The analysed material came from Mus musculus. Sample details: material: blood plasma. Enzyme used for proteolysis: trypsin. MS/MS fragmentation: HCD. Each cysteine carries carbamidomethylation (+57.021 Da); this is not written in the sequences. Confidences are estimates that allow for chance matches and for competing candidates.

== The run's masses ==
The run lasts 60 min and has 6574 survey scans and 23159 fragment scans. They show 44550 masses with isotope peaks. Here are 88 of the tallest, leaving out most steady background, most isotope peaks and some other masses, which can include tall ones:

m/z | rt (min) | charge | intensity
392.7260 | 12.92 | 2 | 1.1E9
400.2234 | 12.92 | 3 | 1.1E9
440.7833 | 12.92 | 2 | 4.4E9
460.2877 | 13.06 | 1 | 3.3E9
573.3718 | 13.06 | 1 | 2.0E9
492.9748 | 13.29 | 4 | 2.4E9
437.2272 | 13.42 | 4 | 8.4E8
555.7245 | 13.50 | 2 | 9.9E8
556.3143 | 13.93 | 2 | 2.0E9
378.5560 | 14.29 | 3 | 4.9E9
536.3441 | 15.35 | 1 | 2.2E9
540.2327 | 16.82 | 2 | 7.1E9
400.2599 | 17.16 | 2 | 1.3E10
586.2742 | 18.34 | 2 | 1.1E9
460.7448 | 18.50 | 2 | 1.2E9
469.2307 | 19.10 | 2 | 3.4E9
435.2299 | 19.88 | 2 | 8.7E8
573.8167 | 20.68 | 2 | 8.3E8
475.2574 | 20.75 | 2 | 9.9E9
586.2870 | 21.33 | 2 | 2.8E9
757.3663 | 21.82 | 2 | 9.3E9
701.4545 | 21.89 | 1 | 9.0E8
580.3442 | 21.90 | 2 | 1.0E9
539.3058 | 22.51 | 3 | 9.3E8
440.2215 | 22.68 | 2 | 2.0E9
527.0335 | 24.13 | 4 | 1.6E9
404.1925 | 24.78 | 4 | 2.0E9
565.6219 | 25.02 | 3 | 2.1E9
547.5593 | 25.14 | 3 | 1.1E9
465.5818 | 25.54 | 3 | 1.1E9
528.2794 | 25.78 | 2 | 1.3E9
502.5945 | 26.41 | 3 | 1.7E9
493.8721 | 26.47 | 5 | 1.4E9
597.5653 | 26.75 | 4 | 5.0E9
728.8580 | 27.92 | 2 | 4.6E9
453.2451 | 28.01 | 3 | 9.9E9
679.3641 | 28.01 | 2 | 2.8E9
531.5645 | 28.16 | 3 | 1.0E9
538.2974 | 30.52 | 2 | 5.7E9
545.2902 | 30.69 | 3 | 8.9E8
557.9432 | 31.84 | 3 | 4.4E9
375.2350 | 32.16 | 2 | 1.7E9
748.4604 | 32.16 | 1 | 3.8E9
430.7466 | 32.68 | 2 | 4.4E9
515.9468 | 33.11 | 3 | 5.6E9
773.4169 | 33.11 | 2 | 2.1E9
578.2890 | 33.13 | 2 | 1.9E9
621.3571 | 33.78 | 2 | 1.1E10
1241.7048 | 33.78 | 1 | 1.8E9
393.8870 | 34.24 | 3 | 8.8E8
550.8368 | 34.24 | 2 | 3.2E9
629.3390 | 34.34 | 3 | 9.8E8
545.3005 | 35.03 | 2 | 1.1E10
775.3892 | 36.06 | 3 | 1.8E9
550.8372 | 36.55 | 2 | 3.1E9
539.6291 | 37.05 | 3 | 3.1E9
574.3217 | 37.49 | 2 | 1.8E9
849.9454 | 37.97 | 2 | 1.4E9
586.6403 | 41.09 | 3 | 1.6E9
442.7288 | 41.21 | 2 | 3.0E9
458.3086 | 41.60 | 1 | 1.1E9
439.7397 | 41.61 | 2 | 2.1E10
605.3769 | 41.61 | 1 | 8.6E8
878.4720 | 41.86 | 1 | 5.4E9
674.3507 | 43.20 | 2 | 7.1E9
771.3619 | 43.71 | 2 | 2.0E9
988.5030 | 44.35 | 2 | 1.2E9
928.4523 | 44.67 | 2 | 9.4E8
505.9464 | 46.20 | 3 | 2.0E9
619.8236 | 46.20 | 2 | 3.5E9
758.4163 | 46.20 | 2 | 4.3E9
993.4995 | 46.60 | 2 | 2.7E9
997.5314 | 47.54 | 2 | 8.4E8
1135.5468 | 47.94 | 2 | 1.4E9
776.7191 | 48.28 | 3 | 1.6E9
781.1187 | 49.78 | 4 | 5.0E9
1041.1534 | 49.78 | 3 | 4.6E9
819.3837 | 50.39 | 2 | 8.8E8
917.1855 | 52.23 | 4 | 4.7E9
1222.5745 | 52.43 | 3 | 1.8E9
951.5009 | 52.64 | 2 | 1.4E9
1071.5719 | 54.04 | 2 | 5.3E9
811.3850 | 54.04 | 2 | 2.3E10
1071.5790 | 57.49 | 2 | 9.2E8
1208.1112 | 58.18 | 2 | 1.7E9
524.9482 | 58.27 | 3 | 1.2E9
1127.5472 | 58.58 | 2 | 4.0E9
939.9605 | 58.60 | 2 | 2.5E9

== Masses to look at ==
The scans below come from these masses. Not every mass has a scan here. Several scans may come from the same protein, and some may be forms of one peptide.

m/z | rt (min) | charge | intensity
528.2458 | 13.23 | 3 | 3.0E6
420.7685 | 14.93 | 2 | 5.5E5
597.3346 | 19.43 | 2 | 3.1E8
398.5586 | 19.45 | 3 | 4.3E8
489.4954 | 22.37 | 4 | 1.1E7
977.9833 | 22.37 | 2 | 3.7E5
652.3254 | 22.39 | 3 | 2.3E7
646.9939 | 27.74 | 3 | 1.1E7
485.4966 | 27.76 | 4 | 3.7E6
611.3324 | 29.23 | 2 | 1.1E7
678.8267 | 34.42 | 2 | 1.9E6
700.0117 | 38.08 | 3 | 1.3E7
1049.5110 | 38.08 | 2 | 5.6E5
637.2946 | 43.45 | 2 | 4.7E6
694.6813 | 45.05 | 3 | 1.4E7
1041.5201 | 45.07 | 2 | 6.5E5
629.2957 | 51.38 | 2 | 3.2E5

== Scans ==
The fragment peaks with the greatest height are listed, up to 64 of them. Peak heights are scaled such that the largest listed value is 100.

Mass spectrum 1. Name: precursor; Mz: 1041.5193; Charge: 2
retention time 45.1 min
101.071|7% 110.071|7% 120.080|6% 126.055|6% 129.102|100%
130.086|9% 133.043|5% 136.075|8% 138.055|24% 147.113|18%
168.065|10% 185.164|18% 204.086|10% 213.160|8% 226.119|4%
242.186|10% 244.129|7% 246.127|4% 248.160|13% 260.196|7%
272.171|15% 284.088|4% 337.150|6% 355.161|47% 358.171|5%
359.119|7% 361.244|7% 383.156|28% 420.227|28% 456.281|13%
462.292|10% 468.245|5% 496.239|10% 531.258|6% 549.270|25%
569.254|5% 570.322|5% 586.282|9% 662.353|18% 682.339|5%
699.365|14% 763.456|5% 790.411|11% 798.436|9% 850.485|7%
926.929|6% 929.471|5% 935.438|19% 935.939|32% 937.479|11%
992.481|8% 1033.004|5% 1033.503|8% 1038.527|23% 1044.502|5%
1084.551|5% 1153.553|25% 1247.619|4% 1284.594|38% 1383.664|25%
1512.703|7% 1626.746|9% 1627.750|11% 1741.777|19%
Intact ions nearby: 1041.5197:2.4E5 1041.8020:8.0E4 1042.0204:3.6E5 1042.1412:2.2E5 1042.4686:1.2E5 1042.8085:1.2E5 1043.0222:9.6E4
Assignment: VLKDNEVMDTFQIECLK [0.99]
Ion assignments:
101.071|7%(imm(Q)) 110.071|7%(?) 120.080|6%(imm(F)) 126.055|6%(?) 129.102|100%(y1-H2O+)
130.086|9%(y1-NH3+) 133.043|5%(imm(C(cam))) 136.075|8%(?) 138.055|24%(?) 147.113|18%(y1+)
168.065|10%(?) 185.164|18%(a2+) 204.086|10%(?) 213.160|8%(b2+) 226.119|4%(?)
242.186|10%(y2-H2O+) 244.129|7%(int(KD)) 246.127|4%(?) 248.160|13%(?) 260.196|7%(y2+)
272.171|15%(?) 284.088|4%(?) 337.150|6%(?) 355.161|47%(?) 358.171|5%(int(KDN))
359.119|7%(int(DNE)) 361.244|7%(?) 383.156|28%(?) 420.227|28%(y3+) 456.281|13%(b4+)
462.292|10%(?) 468.245|5%(?) 496.239|10%(?) 531.258|6%(y4-H2O+) 549.270|25%(y4+)
569.254|5%(?) 570.322|5%(b5+) 586.282|9%(?) 662.353|18%(y5+) 682.339|5%(b6-NH3+)
699.365|14%(b6+) 763.456|5%(?) 790.411|11%(y6+) 798.436|9%(b7+) 850.485|7%(?)
926.929|6%(y15-NH3++) 929.471|5%(b8+) 935.438|19%(y15++) 935.939|32%(y15++ isotope) 937.479|11%(y7+)
992.481|8%(?) 1033.004|5%(precursor-NH3++) 1033.503|8%(precursor-NH3++ isotope) 1038.527|23%(y8+) 1044.502|5%(b9+)
1084.551|5%(?) 1153.553|25%(y9+) 1247.619|4%(?) 1284.594|38%(y10+) 1383.664|25%(y11+)
1512.703|7%(y12+) 1626.746|9%(y13+) 1627.750|11%(y13+ isotope) 1741.777|19%(y14+)

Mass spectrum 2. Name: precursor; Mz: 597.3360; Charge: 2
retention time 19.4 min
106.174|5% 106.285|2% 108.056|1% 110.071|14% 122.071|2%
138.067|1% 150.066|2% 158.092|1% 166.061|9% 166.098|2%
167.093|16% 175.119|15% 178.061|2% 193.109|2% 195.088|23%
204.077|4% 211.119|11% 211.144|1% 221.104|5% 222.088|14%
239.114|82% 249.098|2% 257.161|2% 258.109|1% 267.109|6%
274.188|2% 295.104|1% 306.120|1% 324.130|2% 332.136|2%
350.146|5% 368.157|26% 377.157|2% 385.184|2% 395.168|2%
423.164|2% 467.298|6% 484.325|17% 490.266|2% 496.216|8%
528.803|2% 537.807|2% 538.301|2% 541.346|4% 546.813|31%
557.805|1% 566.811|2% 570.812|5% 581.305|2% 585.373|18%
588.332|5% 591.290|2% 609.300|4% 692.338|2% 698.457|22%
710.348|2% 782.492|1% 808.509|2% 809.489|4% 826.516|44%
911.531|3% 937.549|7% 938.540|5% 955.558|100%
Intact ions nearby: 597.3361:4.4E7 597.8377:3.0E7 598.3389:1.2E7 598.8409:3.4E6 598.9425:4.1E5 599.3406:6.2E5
Assignment: THEQLTPLVR [0.99]
Ion assignments:
106.174|5%(?) 106.285|2%(?) 108.056|1%(?) 110.071|14%(imm(H)) 122.071|2%(?)
138.067|1%(?) 150.066|2%(?) 158.092|1%(y1-NH3+) 166.061|9%(?) 166.098|2%(?)
167.093|16%(?) 175.119|15%(y1+) 178.061|2%(?) 193.109|2%(?) 195.088|23%(?)
204.077|4%(?) 211.119|11%(a2+) 211.144|1%(int(PL)) 221.104|5%(b2-H2O+) 222.088|14%(?)
239.114|82%(b2+) 249.098|2%(int(HE-H2O)) 257.161|2%(y2-NH3+) 258.109|1%(int(EQ)) 267.109|6%(int(HE))
274.188|2%(y2+) 295.104|1%(?) 306.120|1%(?) 324.130|2%(?) 332.136|2%(?)
350.146|5%(b3-H2O+) 368.157|26%(b3+) 377.157|2%(int(HEQ-H2O)) 385.184|2%(?) 395.168|2%(int(HEQ))
423.164|2%(?) 467.298|6%(y4-NH3+) 484.325|17%(y4+) 490.266|2%(?) 496.216|8%(b4+)
528.803|2%(?) 537.807|2%(y9-H2O++) 538.301|2%(y9-NH3++) 541.346|4%(?) 546.813|31%(y9++)
557.805|1%(?) 566.811|2%(?) 570.812|5%(?) 581.305|2%(a5+) 585.373|18%(y5+)
588.332|5%(precursor-H2O++) 591.290|2%(b5-H2O+) 609.300|4%(b5+) 692.338|2%(b6-H2O+) 698.457|22%(y6+)
710.348|2%(b6+) 782.492|1%(?) 808.509|2%(y7-H2O+) 809.489|4%(y7-NH3+) 826.516|44%(y7+)
911.531|3%(?) 937.549|7%(y8-H2O+) 938.540|5%(y8-NH3+) 955.558|100%(y8+)

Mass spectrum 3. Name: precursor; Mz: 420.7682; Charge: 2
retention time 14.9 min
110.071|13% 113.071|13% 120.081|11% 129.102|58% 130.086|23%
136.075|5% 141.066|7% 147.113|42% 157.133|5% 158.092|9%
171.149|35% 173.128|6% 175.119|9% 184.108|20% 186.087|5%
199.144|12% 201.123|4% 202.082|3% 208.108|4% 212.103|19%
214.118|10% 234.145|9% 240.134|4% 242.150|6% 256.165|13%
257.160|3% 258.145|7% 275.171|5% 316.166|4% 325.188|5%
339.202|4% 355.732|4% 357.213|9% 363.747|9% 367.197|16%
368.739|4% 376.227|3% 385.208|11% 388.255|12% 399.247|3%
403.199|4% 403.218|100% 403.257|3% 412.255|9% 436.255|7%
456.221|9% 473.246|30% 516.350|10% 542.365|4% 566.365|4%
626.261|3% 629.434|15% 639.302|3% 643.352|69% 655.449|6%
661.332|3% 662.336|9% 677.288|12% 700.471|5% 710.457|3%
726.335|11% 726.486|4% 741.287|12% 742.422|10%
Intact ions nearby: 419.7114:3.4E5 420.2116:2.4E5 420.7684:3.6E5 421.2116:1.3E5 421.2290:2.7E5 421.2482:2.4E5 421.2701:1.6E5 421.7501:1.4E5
Assignment: (+26)-NALKLQK [0.85]
Ion assignments:
110.071|13%(?) 113.071|13%(a1+) 120.081|11%(?) 129.102|58%(y1-H2O+) 130.086|23%(y1-NH3+)
136.075|5%(?) 141.066|7%(b1+) 147.113|42%(y1+) 157.133|5%(?) 158.092|9%(?)
171.149|35%(?) 173.128|6%(?) 175.119|9%(?) 184.108|20%(a2+) 186.087|5%(?)
199.144|12%(?) 201.123|4%(?) 202.082|3%(?) 208.108|4%(?) 212.103|19%(b2+)
214.118|10%(?) 234.145|9%(?) 240.134|4%(?) 242.150|6%(?) 256.165|13%(?)
257.160|3%(y2-H2O+) 258.145|7%(y2-NH3+) 275.171|5%(y2+) 316.166|4%(?) 325.188|5%(b3+)
339.202|4%(b6-NH3++) 355.732|4%(?) 357.213|9%(?) 363.747|9%(?) 367.197|16%(?)
368.739|4%(?) 376.227|3%(?) 385.208|11%(?) 388.255|12%(y3+) 399.247|3%(?)
403.199|4%(?) 403.218|100%(?) 403.257|3%(?) 412.255|9%(precursor-NH3++) 436.255|7%(b4-NH3+)
456.221|9%(?) 473.246|30%(?) 516.350|10%(y4+) 542.365|4%(?) 566.365|4%(b5+)
626.261|3%(?) 629.434|15%(y5+) 639.302|3%(?) 643.352|69%(?) 655.449|6%(?)
661.332|3%(?) 662.336|9%(?) 677.288|12%(?) 700.471|5%(y6+) 710.457|3%(?)
726.335|11%(?) 726.486|4%(?) 741.287|12%(?) 742.422|10%(?)

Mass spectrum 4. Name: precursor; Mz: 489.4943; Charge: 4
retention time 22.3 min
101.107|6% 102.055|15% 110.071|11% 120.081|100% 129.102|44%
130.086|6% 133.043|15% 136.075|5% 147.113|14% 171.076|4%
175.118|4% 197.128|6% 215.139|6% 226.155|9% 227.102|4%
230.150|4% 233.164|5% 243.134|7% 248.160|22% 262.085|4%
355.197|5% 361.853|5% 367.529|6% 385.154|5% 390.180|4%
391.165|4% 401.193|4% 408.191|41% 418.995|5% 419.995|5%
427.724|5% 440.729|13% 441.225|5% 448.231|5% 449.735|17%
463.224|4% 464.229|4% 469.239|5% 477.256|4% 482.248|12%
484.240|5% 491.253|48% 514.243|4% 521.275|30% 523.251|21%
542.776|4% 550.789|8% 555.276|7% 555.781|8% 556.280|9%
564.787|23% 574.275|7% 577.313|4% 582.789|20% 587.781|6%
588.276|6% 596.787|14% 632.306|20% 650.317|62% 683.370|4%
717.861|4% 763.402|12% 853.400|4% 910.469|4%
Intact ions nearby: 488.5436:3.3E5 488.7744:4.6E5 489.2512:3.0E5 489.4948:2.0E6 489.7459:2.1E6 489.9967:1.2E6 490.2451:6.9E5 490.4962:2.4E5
Assignment: KPEEAKNTM(ox)FLEICTK [0.99]
Ion assignments:
101.107|6%(a1+) 102.055|15%(imm(E)) 110.071|11%(?) 120.081|100%(imm(F)) 129.102|44%(y1-H2O+)
130.086|6%(y1-NH3+) 133.043|15%(imm(C(cam))) 136.075|5%(?) 147.113|14%(y1+) 171.076|4%(?)
175.118|4%(?) 197.128|6%(?) 215.139|6%(int(LE-CO)) 226.155|9%(b2+) 227.102|4%(int(PE))
230.150|4%(y2-H2O+) 233.164|5%(?) 243.134|7%(int(LE)) 248.160|22%(y2+) 262.085|4%(int(CT))
355.197|5%(b3+) 361.853|5%(?) 367.529|6%(?) 385.154|5%(?) 390.180|4%(y3-H2O+)
391.165|4%(y3-NH3+) 401.193|4%(?) 408.191|41%(y3+) 418.995|5%(?) 419.995|5%(?)
427.724|5%(?) 440.729|13%(b8-H2O++) 441.225|5%(b8-NH3++) 448.231|5%(?) 449.735|17%(b8++)
463.224|4%(?) 464.229|4%(?) 469.239|5%(?) 477.256|4%(?) 482.248|12%(?)
484.240|5%(b4+) 491.253|48%(?) 514.243|4%(b9-H2O++) 521.275|30%(y4+) 523.251|21%(b9++)
542.776|4%(?) 550.789|8%(?) 555.276|7%(b5+) 555.781|8%(?) 556.280|9%(?)
564.787|23%(?) 574.275|7%(?) 577.313|4%(?) 582.789|20%(?) 587.781|6%(b10-H2O++)
588.276|6%(b10-NH3++) 596.787|14%(b10++) 632.306|20%(y5-H2O+) 650.317|62%(y5+) 683.370|4%(b6+)
717.861|4%(?) 763.402|12%(y6+) 853.400|4%(?) 910.469|4%(y7+)

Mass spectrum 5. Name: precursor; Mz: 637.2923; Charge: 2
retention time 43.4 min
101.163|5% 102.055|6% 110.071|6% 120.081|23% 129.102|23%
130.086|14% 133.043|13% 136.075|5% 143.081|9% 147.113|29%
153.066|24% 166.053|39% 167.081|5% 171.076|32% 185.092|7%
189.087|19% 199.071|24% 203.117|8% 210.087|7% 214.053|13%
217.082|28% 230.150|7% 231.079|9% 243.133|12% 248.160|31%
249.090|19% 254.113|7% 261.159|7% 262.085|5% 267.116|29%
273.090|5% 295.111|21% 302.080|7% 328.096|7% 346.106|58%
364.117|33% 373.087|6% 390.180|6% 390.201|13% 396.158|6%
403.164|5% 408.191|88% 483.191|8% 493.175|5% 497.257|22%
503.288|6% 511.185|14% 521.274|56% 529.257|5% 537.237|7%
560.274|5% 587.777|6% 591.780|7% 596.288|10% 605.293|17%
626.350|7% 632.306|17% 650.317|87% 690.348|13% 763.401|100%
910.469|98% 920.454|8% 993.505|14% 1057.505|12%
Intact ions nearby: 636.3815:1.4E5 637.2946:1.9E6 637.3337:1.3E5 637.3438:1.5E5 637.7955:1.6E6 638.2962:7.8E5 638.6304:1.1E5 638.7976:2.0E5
Compared with scan 4, the neutral mass is about 681.38 Da lighter. Recurring here: that scan's y1+, y2+, y3+, y4+, y5+, y6+ and y7+.
Assignment: N(deam)TM(ox)FLEICTK [0.99]
Ion assignments:
101.163|5%(?) 102.055|6%(imm(E)) 110.071|6%(?) 120.081|23%(imm(F)) 129.102|23%(y1-H2O+)
130.086|14%(y1-NH3+) 133.043|13%(imm(C(cam))) 136.075|5%(?) 143.081|9%(?) 147.113|29%(y1+)
153.066|24%(?) 166.053|39%(?) 167.081|5%(?) 171.076|32%(?) 185.092|7%(?)
189.087|19%(a2+) 199.071|24%(b2-H2O+) 203.117|8%(?) 210.087|7%(?) 214.053|13%(?)
217.082|28%(b2+) 230.150|7%(y2-H2O+) 231.079|9%(int(TM(ox)-H2O)) 243.133|12%(int(LE)) 248.160|31%(y2+)
249.090|19%(int(TM(ox))) 254.113|7%(?) 261.159|7%(int(FL)) 262.085|5%(int(CT)) 267.116|29%(int(M(ox)F-CO))
273.090|5%(?) 295.111|21%(int(M(ox)F)) 302.080|7%(?) 328.096|7%(?) 346.106|58%(b3-H2O+)
364.117|33%(b3+) 373.087|6%(?) 390.180|6%(y3-H2O+) 390.201|13%(int(FLE)) 396.158|6%(int(TM(ox)F))
403.164|5%(int(EIC)) 408.191|88%(y3+) 483.191|8%(a4+) 493.175|5%(b4-H2O+) 497.257|22%(y8-CH4SO++)
503.288|6%(int(FLEI)) 511.185|14%(b4+) 521.274|56%(y4+) 529.257|5%(y8++) 537.237|7%(int(M(ox)FLE))
560.274|5%(b5-CH4SO+) 587.777|6%(?) 591.780|7%(?) 596.288|10%(?) 605.293|17%(precursor-CH4SO++)
626.350|7%(?) 632.306|17%(y5-H2O+) 650.317|87%(y5+) 690.348|13%(?) 763.401|100%(y6+)
910.469|98%(y7+) 920.454|8%(?) 993.505|14%(y8-CH4SO+) 1057.505|12%(y8+)

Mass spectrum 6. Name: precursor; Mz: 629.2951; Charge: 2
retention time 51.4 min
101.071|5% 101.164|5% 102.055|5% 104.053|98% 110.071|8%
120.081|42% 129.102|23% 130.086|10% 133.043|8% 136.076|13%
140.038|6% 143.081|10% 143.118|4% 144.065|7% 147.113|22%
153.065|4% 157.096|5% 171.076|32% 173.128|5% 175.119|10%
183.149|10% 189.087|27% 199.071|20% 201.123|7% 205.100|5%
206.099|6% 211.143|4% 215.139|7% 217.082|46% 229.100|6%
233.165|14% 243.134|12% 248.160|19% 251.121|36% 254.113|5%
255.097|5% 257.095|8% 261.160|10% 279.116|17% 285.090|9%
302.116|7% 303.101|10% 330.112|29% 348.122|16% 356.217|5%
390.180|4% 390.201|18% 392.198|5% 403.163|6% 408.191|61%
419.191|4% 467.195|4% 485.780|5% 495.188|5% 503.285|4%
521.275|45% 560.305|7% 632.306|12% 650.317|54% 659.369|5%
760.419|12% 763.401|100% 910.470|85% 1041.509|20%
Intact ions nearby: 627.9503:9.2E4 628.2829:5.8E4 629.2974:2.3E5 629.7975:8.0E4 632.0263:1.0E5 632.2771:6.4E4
Relative to scan 5, the neutral mass is about 15.99 Da lighter. The peaks in common include that scan's b2+, y1+, y2+, y3+, y4+, y5+, y6+ and y7+. Moved by the same mass: scan 5's b3+ to 348.122, b4+ to 495.188, y8+ to 1041.509.
Assignment: N(deam)TMFLEICTK [0.98]
Ion assignments:
101.071|5%(?) 101.164|5%(?) 102.055|5%(imm(E)) 104.053|98%(imm(M)) 110.071|8%(?)
120.081|42%(imm(F)) 129.102|23%(y1-H2O+) 130.086|10%(y1-NH3+) 133.043|8%(imm(C(cam))) 136.076|13%(?)
140.038|6%(?) 143.081|10%(?) 143.118|4%(?) 144.065|7%(?) 147.113|22%(y1+)
153.065|4%(?) 157.096|5%(?) 171.076|32%(?) 173.128|5%(?) 175.119|10%(?)
183.149|10%(?) 189.087|27%(a2+) 199.071|20%(b2-H2O+) 201.123|7%(?) 205.100|5%(?)
206.099|6%(?) 211.143|4%(?) 215.139|7%(int(LE-CO)) 217.082|46%(b2+) 229.100|6%(?)
233.165|14%(int(FL-CO)) 243.134|12%(int(LE)) 248.160|19%(y2+) 251.121|36%(int(MF-CO)) 254.113|5%(?)
255.097|5%(?) 257.095|8%(?) 261.160|10%(int(FL)) 279.116|17%(int(MF)) 285.090|9%(?)
302.116|7%(?) 303.101|10%(?) 330.112|29%(b3-H2O+) 348.122|16%(b3+) 356.217|5%(int(LEI))
390.180|4%(y3-H2O+) 390.201|18%(int(FLE)) 392.198|5%(int(MFL)) 403.163|6%(int(EIC)) 408.191|61%(y3+)
419.191|4%(?) 467.195|4%(a4+) 485.780|5%(?) 495.188|5%(b4+) 503.285|4%(int(FLEI))
521.275|45%(y4+) 560.305|7%(?) 632.306|12%(y5-H2O+) 650.317|54%(y5+) 659.369|5%(?)
760.419|12%(?) 763.401|100%(y6+) 910.470|85%(y7+) 1041.509|20%(y8+)

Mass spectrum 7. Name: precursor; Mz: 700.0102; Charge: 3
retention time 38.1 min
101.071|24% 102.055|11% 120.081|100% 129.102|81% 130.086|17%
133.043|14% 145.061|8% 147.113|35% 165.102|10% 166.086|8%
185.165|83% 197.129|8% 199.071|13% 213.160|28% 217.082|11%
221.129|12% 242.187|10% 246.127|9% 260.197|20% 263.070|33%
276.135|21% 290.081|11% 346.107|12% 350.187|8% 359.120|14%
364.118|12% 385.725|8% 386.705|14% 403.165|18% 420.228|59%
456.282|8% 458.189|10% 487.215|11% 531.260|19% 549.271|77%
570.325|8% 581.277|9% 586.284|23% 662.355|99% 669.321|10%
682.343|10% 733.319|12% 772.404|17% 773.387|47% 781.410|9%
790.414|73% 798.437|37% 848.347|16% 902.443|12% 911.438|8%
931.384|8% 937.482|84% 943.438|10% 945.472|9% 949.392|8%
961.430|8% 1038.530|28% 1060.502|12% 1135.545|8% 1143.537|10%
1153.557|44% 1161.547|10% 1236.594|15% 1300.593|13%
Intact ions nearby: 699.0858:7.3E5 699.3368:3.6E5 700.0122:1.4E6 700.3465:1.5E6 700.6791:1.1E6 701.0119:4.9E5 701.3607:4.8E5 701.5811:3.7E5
Against scan 1, this peptide measures about 15.98 Da heavier. Shared peaks include that scan's y2+, y3+, y4+, y5+, y6+, y7+, y8+ and y9+. Moved by the same mass, divided by the ion's charge: scan 1's b8+ to 945.472, b9+ to 1060.502, y10+ to 1300.593, y15++ to 943.438.
Assignment: VLKDNEVM(ox)DTFQIECLK [0.99]
Ion assignments:
101.071|24%(imm(Q)) 102.055|11%(imm(E)) 120.081|100%(imm(F)) 129.102|81%(y1-H2O+) 130.086|17%(y1-NH3+)
133.043|14%(imm(C(cam))) 145.061|8%(?) 147.113|35%(y1+) 165.102|10%(?) 166.086|8%(?)
185.165|83%(a2+) 197.129|8%(?) 199.071|13%(int(DT-H2O)) 213.160|28%(b2+) 217.082|11%(int(DT))
221.129|12%(?) 242.187|10%(y2-H2O+) 246.127|9%(?) 260.197|20%(y2+) 263.070|33%(int(M(ox)D))
276.135|21%(int(FQ)) 290.081|11%(int(EC)) 346.107|12%(int(M(ox)DT-H2O)) 350.187|8%(b6++) 359.120|14%(int(DNE))
364.118|12%(int(M(ox)DT)) 385.725|8%(?) 386.705|14%(y6-H2O++) 403.165|18%(int(IEC)) 420.228|59%(y3+)
456.282|8%(b4+) 458.189|10%(int(DNEV)) 487.215|11%(int(KDNE)) 531.260|19%(y4-H2O+) 549.271|77%(y4+)
570.325|8%(b5+) 581.277|9%(b10++) 586.284|23%(?) 662.355|99%(y5+) 669.321|10%(?)
682.343|10%(b6-NH3+) 733.319|12%(?) 772.404|17%(y6-H2O+) 773.387|47%(y6-NH3+) 781.410|9%(b7-NH3+)
790.414|73%(y6+) 798.437|37%(b7+) 848.347|16%(?) 902.443|12%(?) 911.438|8%(y15-CH4SO++)
931.384|8%(?) 937.482|84%(y7+) 943.438|10%(y15++) 945.472|9%(b8+) 949.392|8%(?)
961.430|8%(?) 1038.530|28%(y8+) 1060.502|12%(b9+) 1135.545|8%(y9-H2O+) 1143.537|10%(b10-H2O+)
1153.557|44%(y9+) 1161.547|10%(b10+) 1236.594|15%(y10-CH4SO+) 1300.593|13%(y10+)

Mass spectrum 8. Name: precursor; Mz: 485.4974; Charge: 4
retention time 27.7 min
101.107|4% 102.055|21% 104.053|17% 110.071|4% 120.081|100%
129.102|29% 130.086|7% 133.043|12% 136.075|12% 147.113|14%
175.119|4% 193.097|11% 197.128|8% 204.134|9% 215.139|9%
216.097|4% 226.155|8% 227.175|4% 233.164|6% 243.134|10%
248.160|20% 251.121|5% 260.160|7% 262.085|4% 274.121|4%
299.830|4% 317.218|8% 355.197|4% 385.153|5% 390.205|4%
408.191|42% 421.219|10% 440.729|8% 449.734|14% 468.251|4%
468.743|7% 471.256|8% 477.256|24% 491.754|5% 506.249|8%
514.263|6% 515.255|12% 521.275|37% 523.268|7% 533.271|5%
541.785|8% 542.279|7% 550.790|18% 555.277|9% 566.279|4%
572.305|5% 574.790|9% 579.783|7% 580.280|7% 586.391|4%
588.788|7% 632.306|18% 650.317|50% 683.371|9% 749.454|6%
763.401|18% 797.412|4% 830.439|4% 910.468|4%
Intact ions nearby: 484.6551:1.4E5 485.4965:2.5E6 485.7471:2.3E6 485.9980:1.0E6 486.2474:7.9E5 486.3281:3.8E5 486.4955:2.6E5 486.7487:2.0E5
Relative to scan 4, this peptide measures about 15.99 Da lighter. Shared peaks include that scan's b8++, y1+, y2+, y3+, y4+, y5+, y6+ and y7+. Moved by the same mass, divided by the ion's charge: scan 4's b9++ to 515.255, b10++ to 588.788.
Assignment: KPEEAKNTMFLEICTK [0.99]
Ion assignments:
101.107|4%(a1+) 102.055|21%(imm(E)) 104.053|17%(imm(M)) 110.071|4%(?) 120.081|100%(imm(F))
129.102|29%(y1-H2O+) 130.086|7%(y1-NH3+) 133.043|12%(imm(C(cam))) 136.075|12%(?) 147.113|14%(y1+)
175.119|4%(?) 193.097|11%(?) 197.128|8%(?) 204.134|9%(?) 215.139|9%(int(LE-CO))
216.097|4%(int(NT)) 226.155|8%(b2+) 227.175|4%(?) 233.164|6%(?) 243.134|10%(int(LE))
248.160|20%(y2+) 251.121|5%(?) 260.160|7%(?) 262.085|4%(int(CT)) 274.121|4%(int(IC))
299.830|4%(?) 317.218|8%(?) 355.197|4%(b3+) 385.153|5%(?) 390.205|4%(b7-H2O++)
408.191|42%(y3+) 421.219|10%(?) 440.729|8%(b8-H2O++) 449.734|14%(b8++) 468.251|4%(?)
468.743|7%(?) 471.256|8%(?) 477.256|24%(?) 491.754|5%(?) 506.249|8%(b9-H2O++)
514.263|6%(?) 515.255|12%(b9++) 521.275|37%(y4+) 523.268|7%(?) 533.271|5%(?)
541.785|8%(?) 542.279|7%(?) 550.790|18%(?) 555.277|9%(b5+) 566.279|4%(?)
572.305|5%(?) 574.790|9%(?) 579.783|7%(b10-H2O++) 580.280|7%(b10-NH3++) 586.391|4%(?)
588.788|7%(b10++) 632.306|18%(y5-H2O+) 650.317|50%(y5+) 683.371|9%(b6+) 749.454|6%(?)
763.401|18%(y6+) 797.412|4%(b7+) 830.439|4%(?) 910.468|4%(y7+)

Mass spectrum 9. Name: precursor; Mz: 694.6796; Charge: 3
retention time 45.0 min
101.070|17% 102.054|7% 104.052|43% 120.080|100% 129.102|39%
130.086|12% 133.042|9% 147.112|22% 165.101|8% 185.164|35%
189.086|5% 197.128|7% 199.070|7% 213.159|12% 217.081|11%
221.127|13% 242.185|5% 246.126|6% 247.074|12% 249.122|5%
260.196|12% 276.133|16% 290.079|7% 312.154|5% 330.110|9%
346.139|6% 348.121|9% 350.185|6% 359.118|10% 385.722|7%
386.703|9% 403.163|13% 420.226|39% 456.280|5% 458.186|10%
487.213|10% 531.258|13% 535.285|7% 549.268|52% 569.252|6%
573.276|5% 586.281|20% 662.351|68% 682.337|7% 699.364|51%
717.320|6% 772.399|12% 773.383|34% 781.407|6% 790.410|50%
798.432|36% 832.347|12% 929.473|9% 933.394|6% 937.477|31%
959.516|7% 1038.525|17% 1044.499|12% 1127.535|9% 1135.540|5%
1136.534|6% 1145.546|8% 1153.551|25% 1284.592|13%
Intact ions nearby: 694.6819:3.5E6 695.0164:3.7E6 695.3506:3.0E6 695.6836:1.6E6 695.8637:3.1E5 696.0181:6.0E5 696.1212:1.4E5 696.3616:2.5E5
Same neutral mass as scan 1, at another charge and at about the same time. Recurring here: scan 1's y3+, y4+, y5+, y6+, y7+, y8+, y9+ and y10+.
Assignment: VLKDNEVMDTFQIECLK [0.99]
Ion assignments:
101.070|17%(imm(Q)) 102.054|7%(imm(E)) 104.052|43%(imm(M)) 120.080|100%(imm(F)) 129.102|39%(y1-H2O+)
130.086|12%(y1-NH3+) 133.042|9%(imm(C(cam))) 147.112|22%(y1+) 165.101|8%(?) 185.164|35%(a2+)
189.086|5%(int(DT-CO)) 197.128|7%(?) 199.070|7%(int(DT-H2O)) 213.159|12%(b2+) 217.081|11%(int(DT))
221.127|13%(int(TF-CO)) 242.185|5%(y2-H2O+) 246.126|6%(?) 247.074|12%(int(MD)) 249.122|5%(int(TF))
260.196|12%(y2+) 276.133|16%(int(FQ)) 290.079|7%(int(EC)) 312.154|5%(?) 330.110|9%(int(MDT-H2O))
346.139|6%(int(VMD)) 348.121|9%(int(MDT)) 350.185|6%(b6++) 359.118|10%(int(DNE)) 385.722|7%(?)
386.703|9%(y6-H2O++) 403.163|13%(int(IEC)) 420.226|39%(y3+) 456.280|5%(b4+) 458.186|10%(int(DNEV))
487.213|10%(int(KDNE)) 531.258|13%(y4-H2O+) 535.285|7%(?) 549.268|52%(y4+) 569.252|6%(?)
573.276|5%(b10++) 586.281|20%(?) 662.351|68%(y5+) 682.337|7%(b6-NH3+) 699.364|51%(b6+)
717.320|6%(?) 772.399|12%(y6-H2O+) 773.383|34%(y6-NH3+) 781.407|6%(b7-NH3+) 790.410|50%(y6+)
798.432|36%(b7+) 832.347|12%(?) 929.473|9%(b8+) 933.394|6%(?) 937.477|31%(y7+)
959.516|7%(?) 1038.525|17%(y8+) 1044.499|12%(b9+) 1127.535|9%(b10-H2O+) 1135.540|5%(y9-H2O+)
1136.534|6%(y9-NH3+) 1145.546|8%(b10+) 1153.551|25%(y9+) 1284.592|13%(y10+)

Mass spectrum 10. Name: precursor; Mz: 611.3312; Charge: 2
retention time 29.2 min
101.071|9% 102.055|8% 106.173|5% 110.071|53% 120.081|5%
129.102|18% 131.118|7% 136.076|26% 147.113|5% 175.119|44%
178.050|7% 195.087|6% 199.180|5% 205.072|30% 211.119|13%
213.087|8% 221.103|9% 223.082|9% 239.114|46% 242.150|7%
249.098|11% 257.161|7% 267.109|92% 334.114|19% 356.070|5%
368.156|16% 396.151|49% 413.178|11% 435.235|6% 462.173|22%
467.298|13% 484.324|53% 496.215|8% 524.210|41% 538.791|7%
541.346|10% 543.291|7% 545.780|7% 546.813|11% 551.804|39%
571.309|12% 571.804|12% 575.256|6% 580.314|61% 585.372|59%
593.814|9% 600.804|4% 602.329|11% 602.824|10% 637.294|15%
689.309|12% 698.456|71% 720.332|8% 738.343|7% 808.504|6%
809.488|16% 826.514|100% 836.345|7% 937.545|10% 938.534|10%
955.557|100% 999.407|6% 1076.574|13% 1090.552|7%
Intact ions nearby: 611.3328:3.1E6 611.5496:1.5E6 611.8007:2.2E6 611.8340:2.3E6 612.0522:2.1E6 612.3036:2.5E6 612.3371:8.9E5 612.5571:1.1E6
Relative to scan 2, the neutral mass is about 27.99 Da heavier. Recurring here: scan 2's y1+, y4+, y5+, y6+, y7+, y8+ and y9++. Shifted by that mass: that scan's b2+ to 267.109, b3+ to 396.151, b4+ to 524.210, b5+ to 637.294, b6+ to 738.343.
Assignment: (fo)-THEQLTPLVR [0.85]
Ion assignments:
101.071|9%(imm(Q)) 102.055|8%(a1+) 106.173|5%(?) 110.071|53%(imm(H)) 120.081|5%(?)
129.102|18%(?) 131.118|7%(?) 136.076|26%(?) 147.113|5%(?) 175.119|44%(y1+)
178.050|7%(?) 195.087|6%(?) 199.180|5%(?) 205.072|30%(?) 211.119|13%(?)
213.087|8%(?) 221.103|9%(?) 223.082|9%(?) 239.114|46%(a2+) 242.150|7%(int(QL))
249.098|11%(b2-H2O+) 257.161|7%(y2-NH3+) 267.109|92%(b2+) 334.114|19%(?) 356.070|5%(?)
368.156|16%(a3+) 396.151|49%(b3+) 413.178|11%(?) 435.235|6%(?) 462.173|22%(?)
467.298|13%(y4-NH3+) 484.324|53%(y4+) 496.215|8%(a4+) 524.210|41%(b4+) 538.791|7%(?)
541.346|10%(?) 543.291|7%(?) 545.780|7%(?) 546.813|11%(y9++) 551.804|39%(?)
571.309|12%(?) 571.804|12%(?) 575.256|6%(?) 580.314|61%(?) 585.372|59%(y5+)
593.814|9%(?) 600.804|4%(?) 602.329|11%(precursor-H2O++) 602.824|10%(precursor-NH3++) 637.294|15%(b5+)
689.309|12%(?) 698.456|71%(y6+) 720.332|8%(b6-H2O+) 738.343|7%(b6+) 808.504|6%(y7-H2O+)
809.488|16%(y7-NH3+) 826.514|100%(y7+) 836.345|7%(?) 937.545|10%(y8-H2O+) 938.534|10%(y8-NH3+)
955.557|100%(y8+) 999.407|6%(?) 1076.574|13%(?) 1090.552|7%(?)

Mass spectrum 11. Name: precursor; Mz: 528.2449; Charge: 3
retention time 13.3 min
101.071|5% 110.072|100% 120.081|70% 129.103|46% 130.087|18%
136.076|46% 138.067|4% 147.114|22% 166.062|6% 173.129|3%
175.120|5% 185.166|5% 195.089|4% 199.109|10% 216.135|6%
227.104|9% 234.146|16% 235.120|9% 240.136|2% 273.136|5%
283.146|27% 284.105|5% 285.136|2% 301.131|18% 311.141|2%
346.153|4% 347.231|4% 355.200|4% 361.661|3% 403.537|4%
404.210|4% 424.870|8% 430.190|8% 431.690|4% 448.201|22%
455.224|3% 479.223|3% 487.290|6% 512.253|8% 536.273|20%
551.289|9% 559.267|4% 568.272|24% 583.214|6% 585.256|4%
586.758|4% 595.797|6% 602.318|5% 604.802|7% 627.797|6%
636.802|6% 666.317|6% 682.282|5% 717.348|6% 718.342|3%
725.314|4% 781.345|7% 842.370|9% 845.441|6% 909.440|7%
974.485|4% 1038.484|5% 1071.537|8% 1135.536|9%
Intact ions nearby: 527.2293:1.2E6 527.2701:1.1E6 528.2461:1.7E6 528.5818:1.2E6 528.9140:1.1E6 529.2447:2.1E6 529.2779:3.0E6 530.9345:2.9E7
Assignment: FYHPEKDDGM(ox)LSK [0.99]
Ion assignments:
101.071|5%(?) 110.072|100%(imm(H)) 120.081|70%(imm(F)) 129.103|46%(y1-H2O+) 130.087|18%(y1-NH3+)
136.076|46%(imm(Y)) 138.067|4%(?) 147.114|22%(y1+) 166.062|6%(?) 173.129|3%(?)
175.120|5%(?) 185.166|5%(?) 195.089|4%(?) 199.109|10%(int(PE-CO)) 216.135|6%(y2-H2O+)
227.104|9%(int(PE)) 234.146|16%(y2+) 235.120|9%(int(HP)) 240.136|2%(?) 273.136|5%(int(YH-CO))
283.146|27%(a2+) 284.105|5%(?) 285.136|2%(?) 301.131|18%(int(YH)) 311.141|2%(b2+)
346.153|4%(?) 347.231|4%(y3+) 355.200|4%(int(PEK)) 361.661|3%(?) 403.537|4%(?)
404.210|4%(?) 424.870|8%(y11+++) 430.190|8%(b3-H2O+) 431.690|4%(?) 448.201|22%(b3+)
455.224|3%(y8++) 479.223|3%(y12+++) 487.290|6%(y5-CH4SO+) 512.253|8%(?) 536.273|20%(y10-CH4SO++)
551.289|9%(y5+) 559.267|4%(y10-H2O++) 568.272|24%(y10++) 583.214|6%(?) 585.256|4%(int(PEKDD))
586.758|4%(?) 595.797|6%(?) 602.318|5%(y6-CH4SO+) 604.802|7%(y11-CH4SO++) 627.797|6%(y11-H2O++)
636.802|6%(y11++) 666.317|6%(y6+) 682.282|5%(?) 717.348|6%(y7-CH4SO+) 718.342|3%(?)
725.314|4%(?) 781.345|7%(y7+) 842.370|9%(?) 845.441|6%(y8-CH4SO+) 909.440|7%(y8+)
974.485|4%(y9-CH4SO+) 1038.484|5%(y9+) 1071.537|8%(y10-CH4SO+) 1135.536|9%(y10+)

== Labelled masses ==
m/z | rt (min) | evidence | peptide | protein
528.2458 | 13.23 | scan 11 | FYHPEKDDGM(ox)LSK | C3
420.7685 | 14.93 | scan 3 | (+26)-NALKLQK | C3 (or a close relative)
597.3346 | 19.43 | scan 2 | THEQLTPLVR | Apoa2
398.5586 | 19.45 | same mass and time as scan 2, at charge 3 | THEQLTPLVR | Apoa2
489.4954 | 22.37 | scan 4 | KPEEAKNTM(ox)FLEICTK | C3
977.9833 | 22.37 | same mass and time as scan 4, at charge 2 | KPEEAKNTM(ox)FLEICTK | C3
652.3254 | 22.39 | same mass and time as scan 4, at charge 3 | KPEEAKNTM(ox)FLEICTK | C3
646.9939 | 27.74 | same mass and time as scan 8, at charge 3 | KPEEAKNTMFLEICTK | C3
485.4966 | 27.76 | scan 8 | KPEEAKNTMFLEICTK | C3
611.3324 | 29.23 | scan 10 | (fo)-THEQLTPLVR | Apoa2
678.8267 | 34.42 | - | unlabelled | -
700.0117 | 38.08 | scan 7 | VLKDNEVM(ox)DTFQIECLK | Masp1
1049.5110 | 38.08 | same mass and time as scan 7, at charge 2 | VLKDNEVM(ox)DTFQIECLK | Masp1
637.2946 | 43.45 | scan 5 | N(deam)TM(ox)FLEICTK | C3
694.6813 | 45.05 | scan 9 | VLKDNEVMDTFQIECLK | Masp1
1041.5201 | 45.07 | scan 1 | VLKDNEVMDTFQIECLK | Masp1
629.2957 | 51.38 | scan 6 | N(deam)TMFLEICTK | C3

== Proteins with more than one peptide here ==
- Scans 3, 4, 5, 6, 8 and 11: 4 peptides of Complement C3 (C3, P01027). These scans cover residues 1376-1391, 1492-1504 and 1592-1598 of its 1663 residues. 1 of the peptides could also come from a close relative.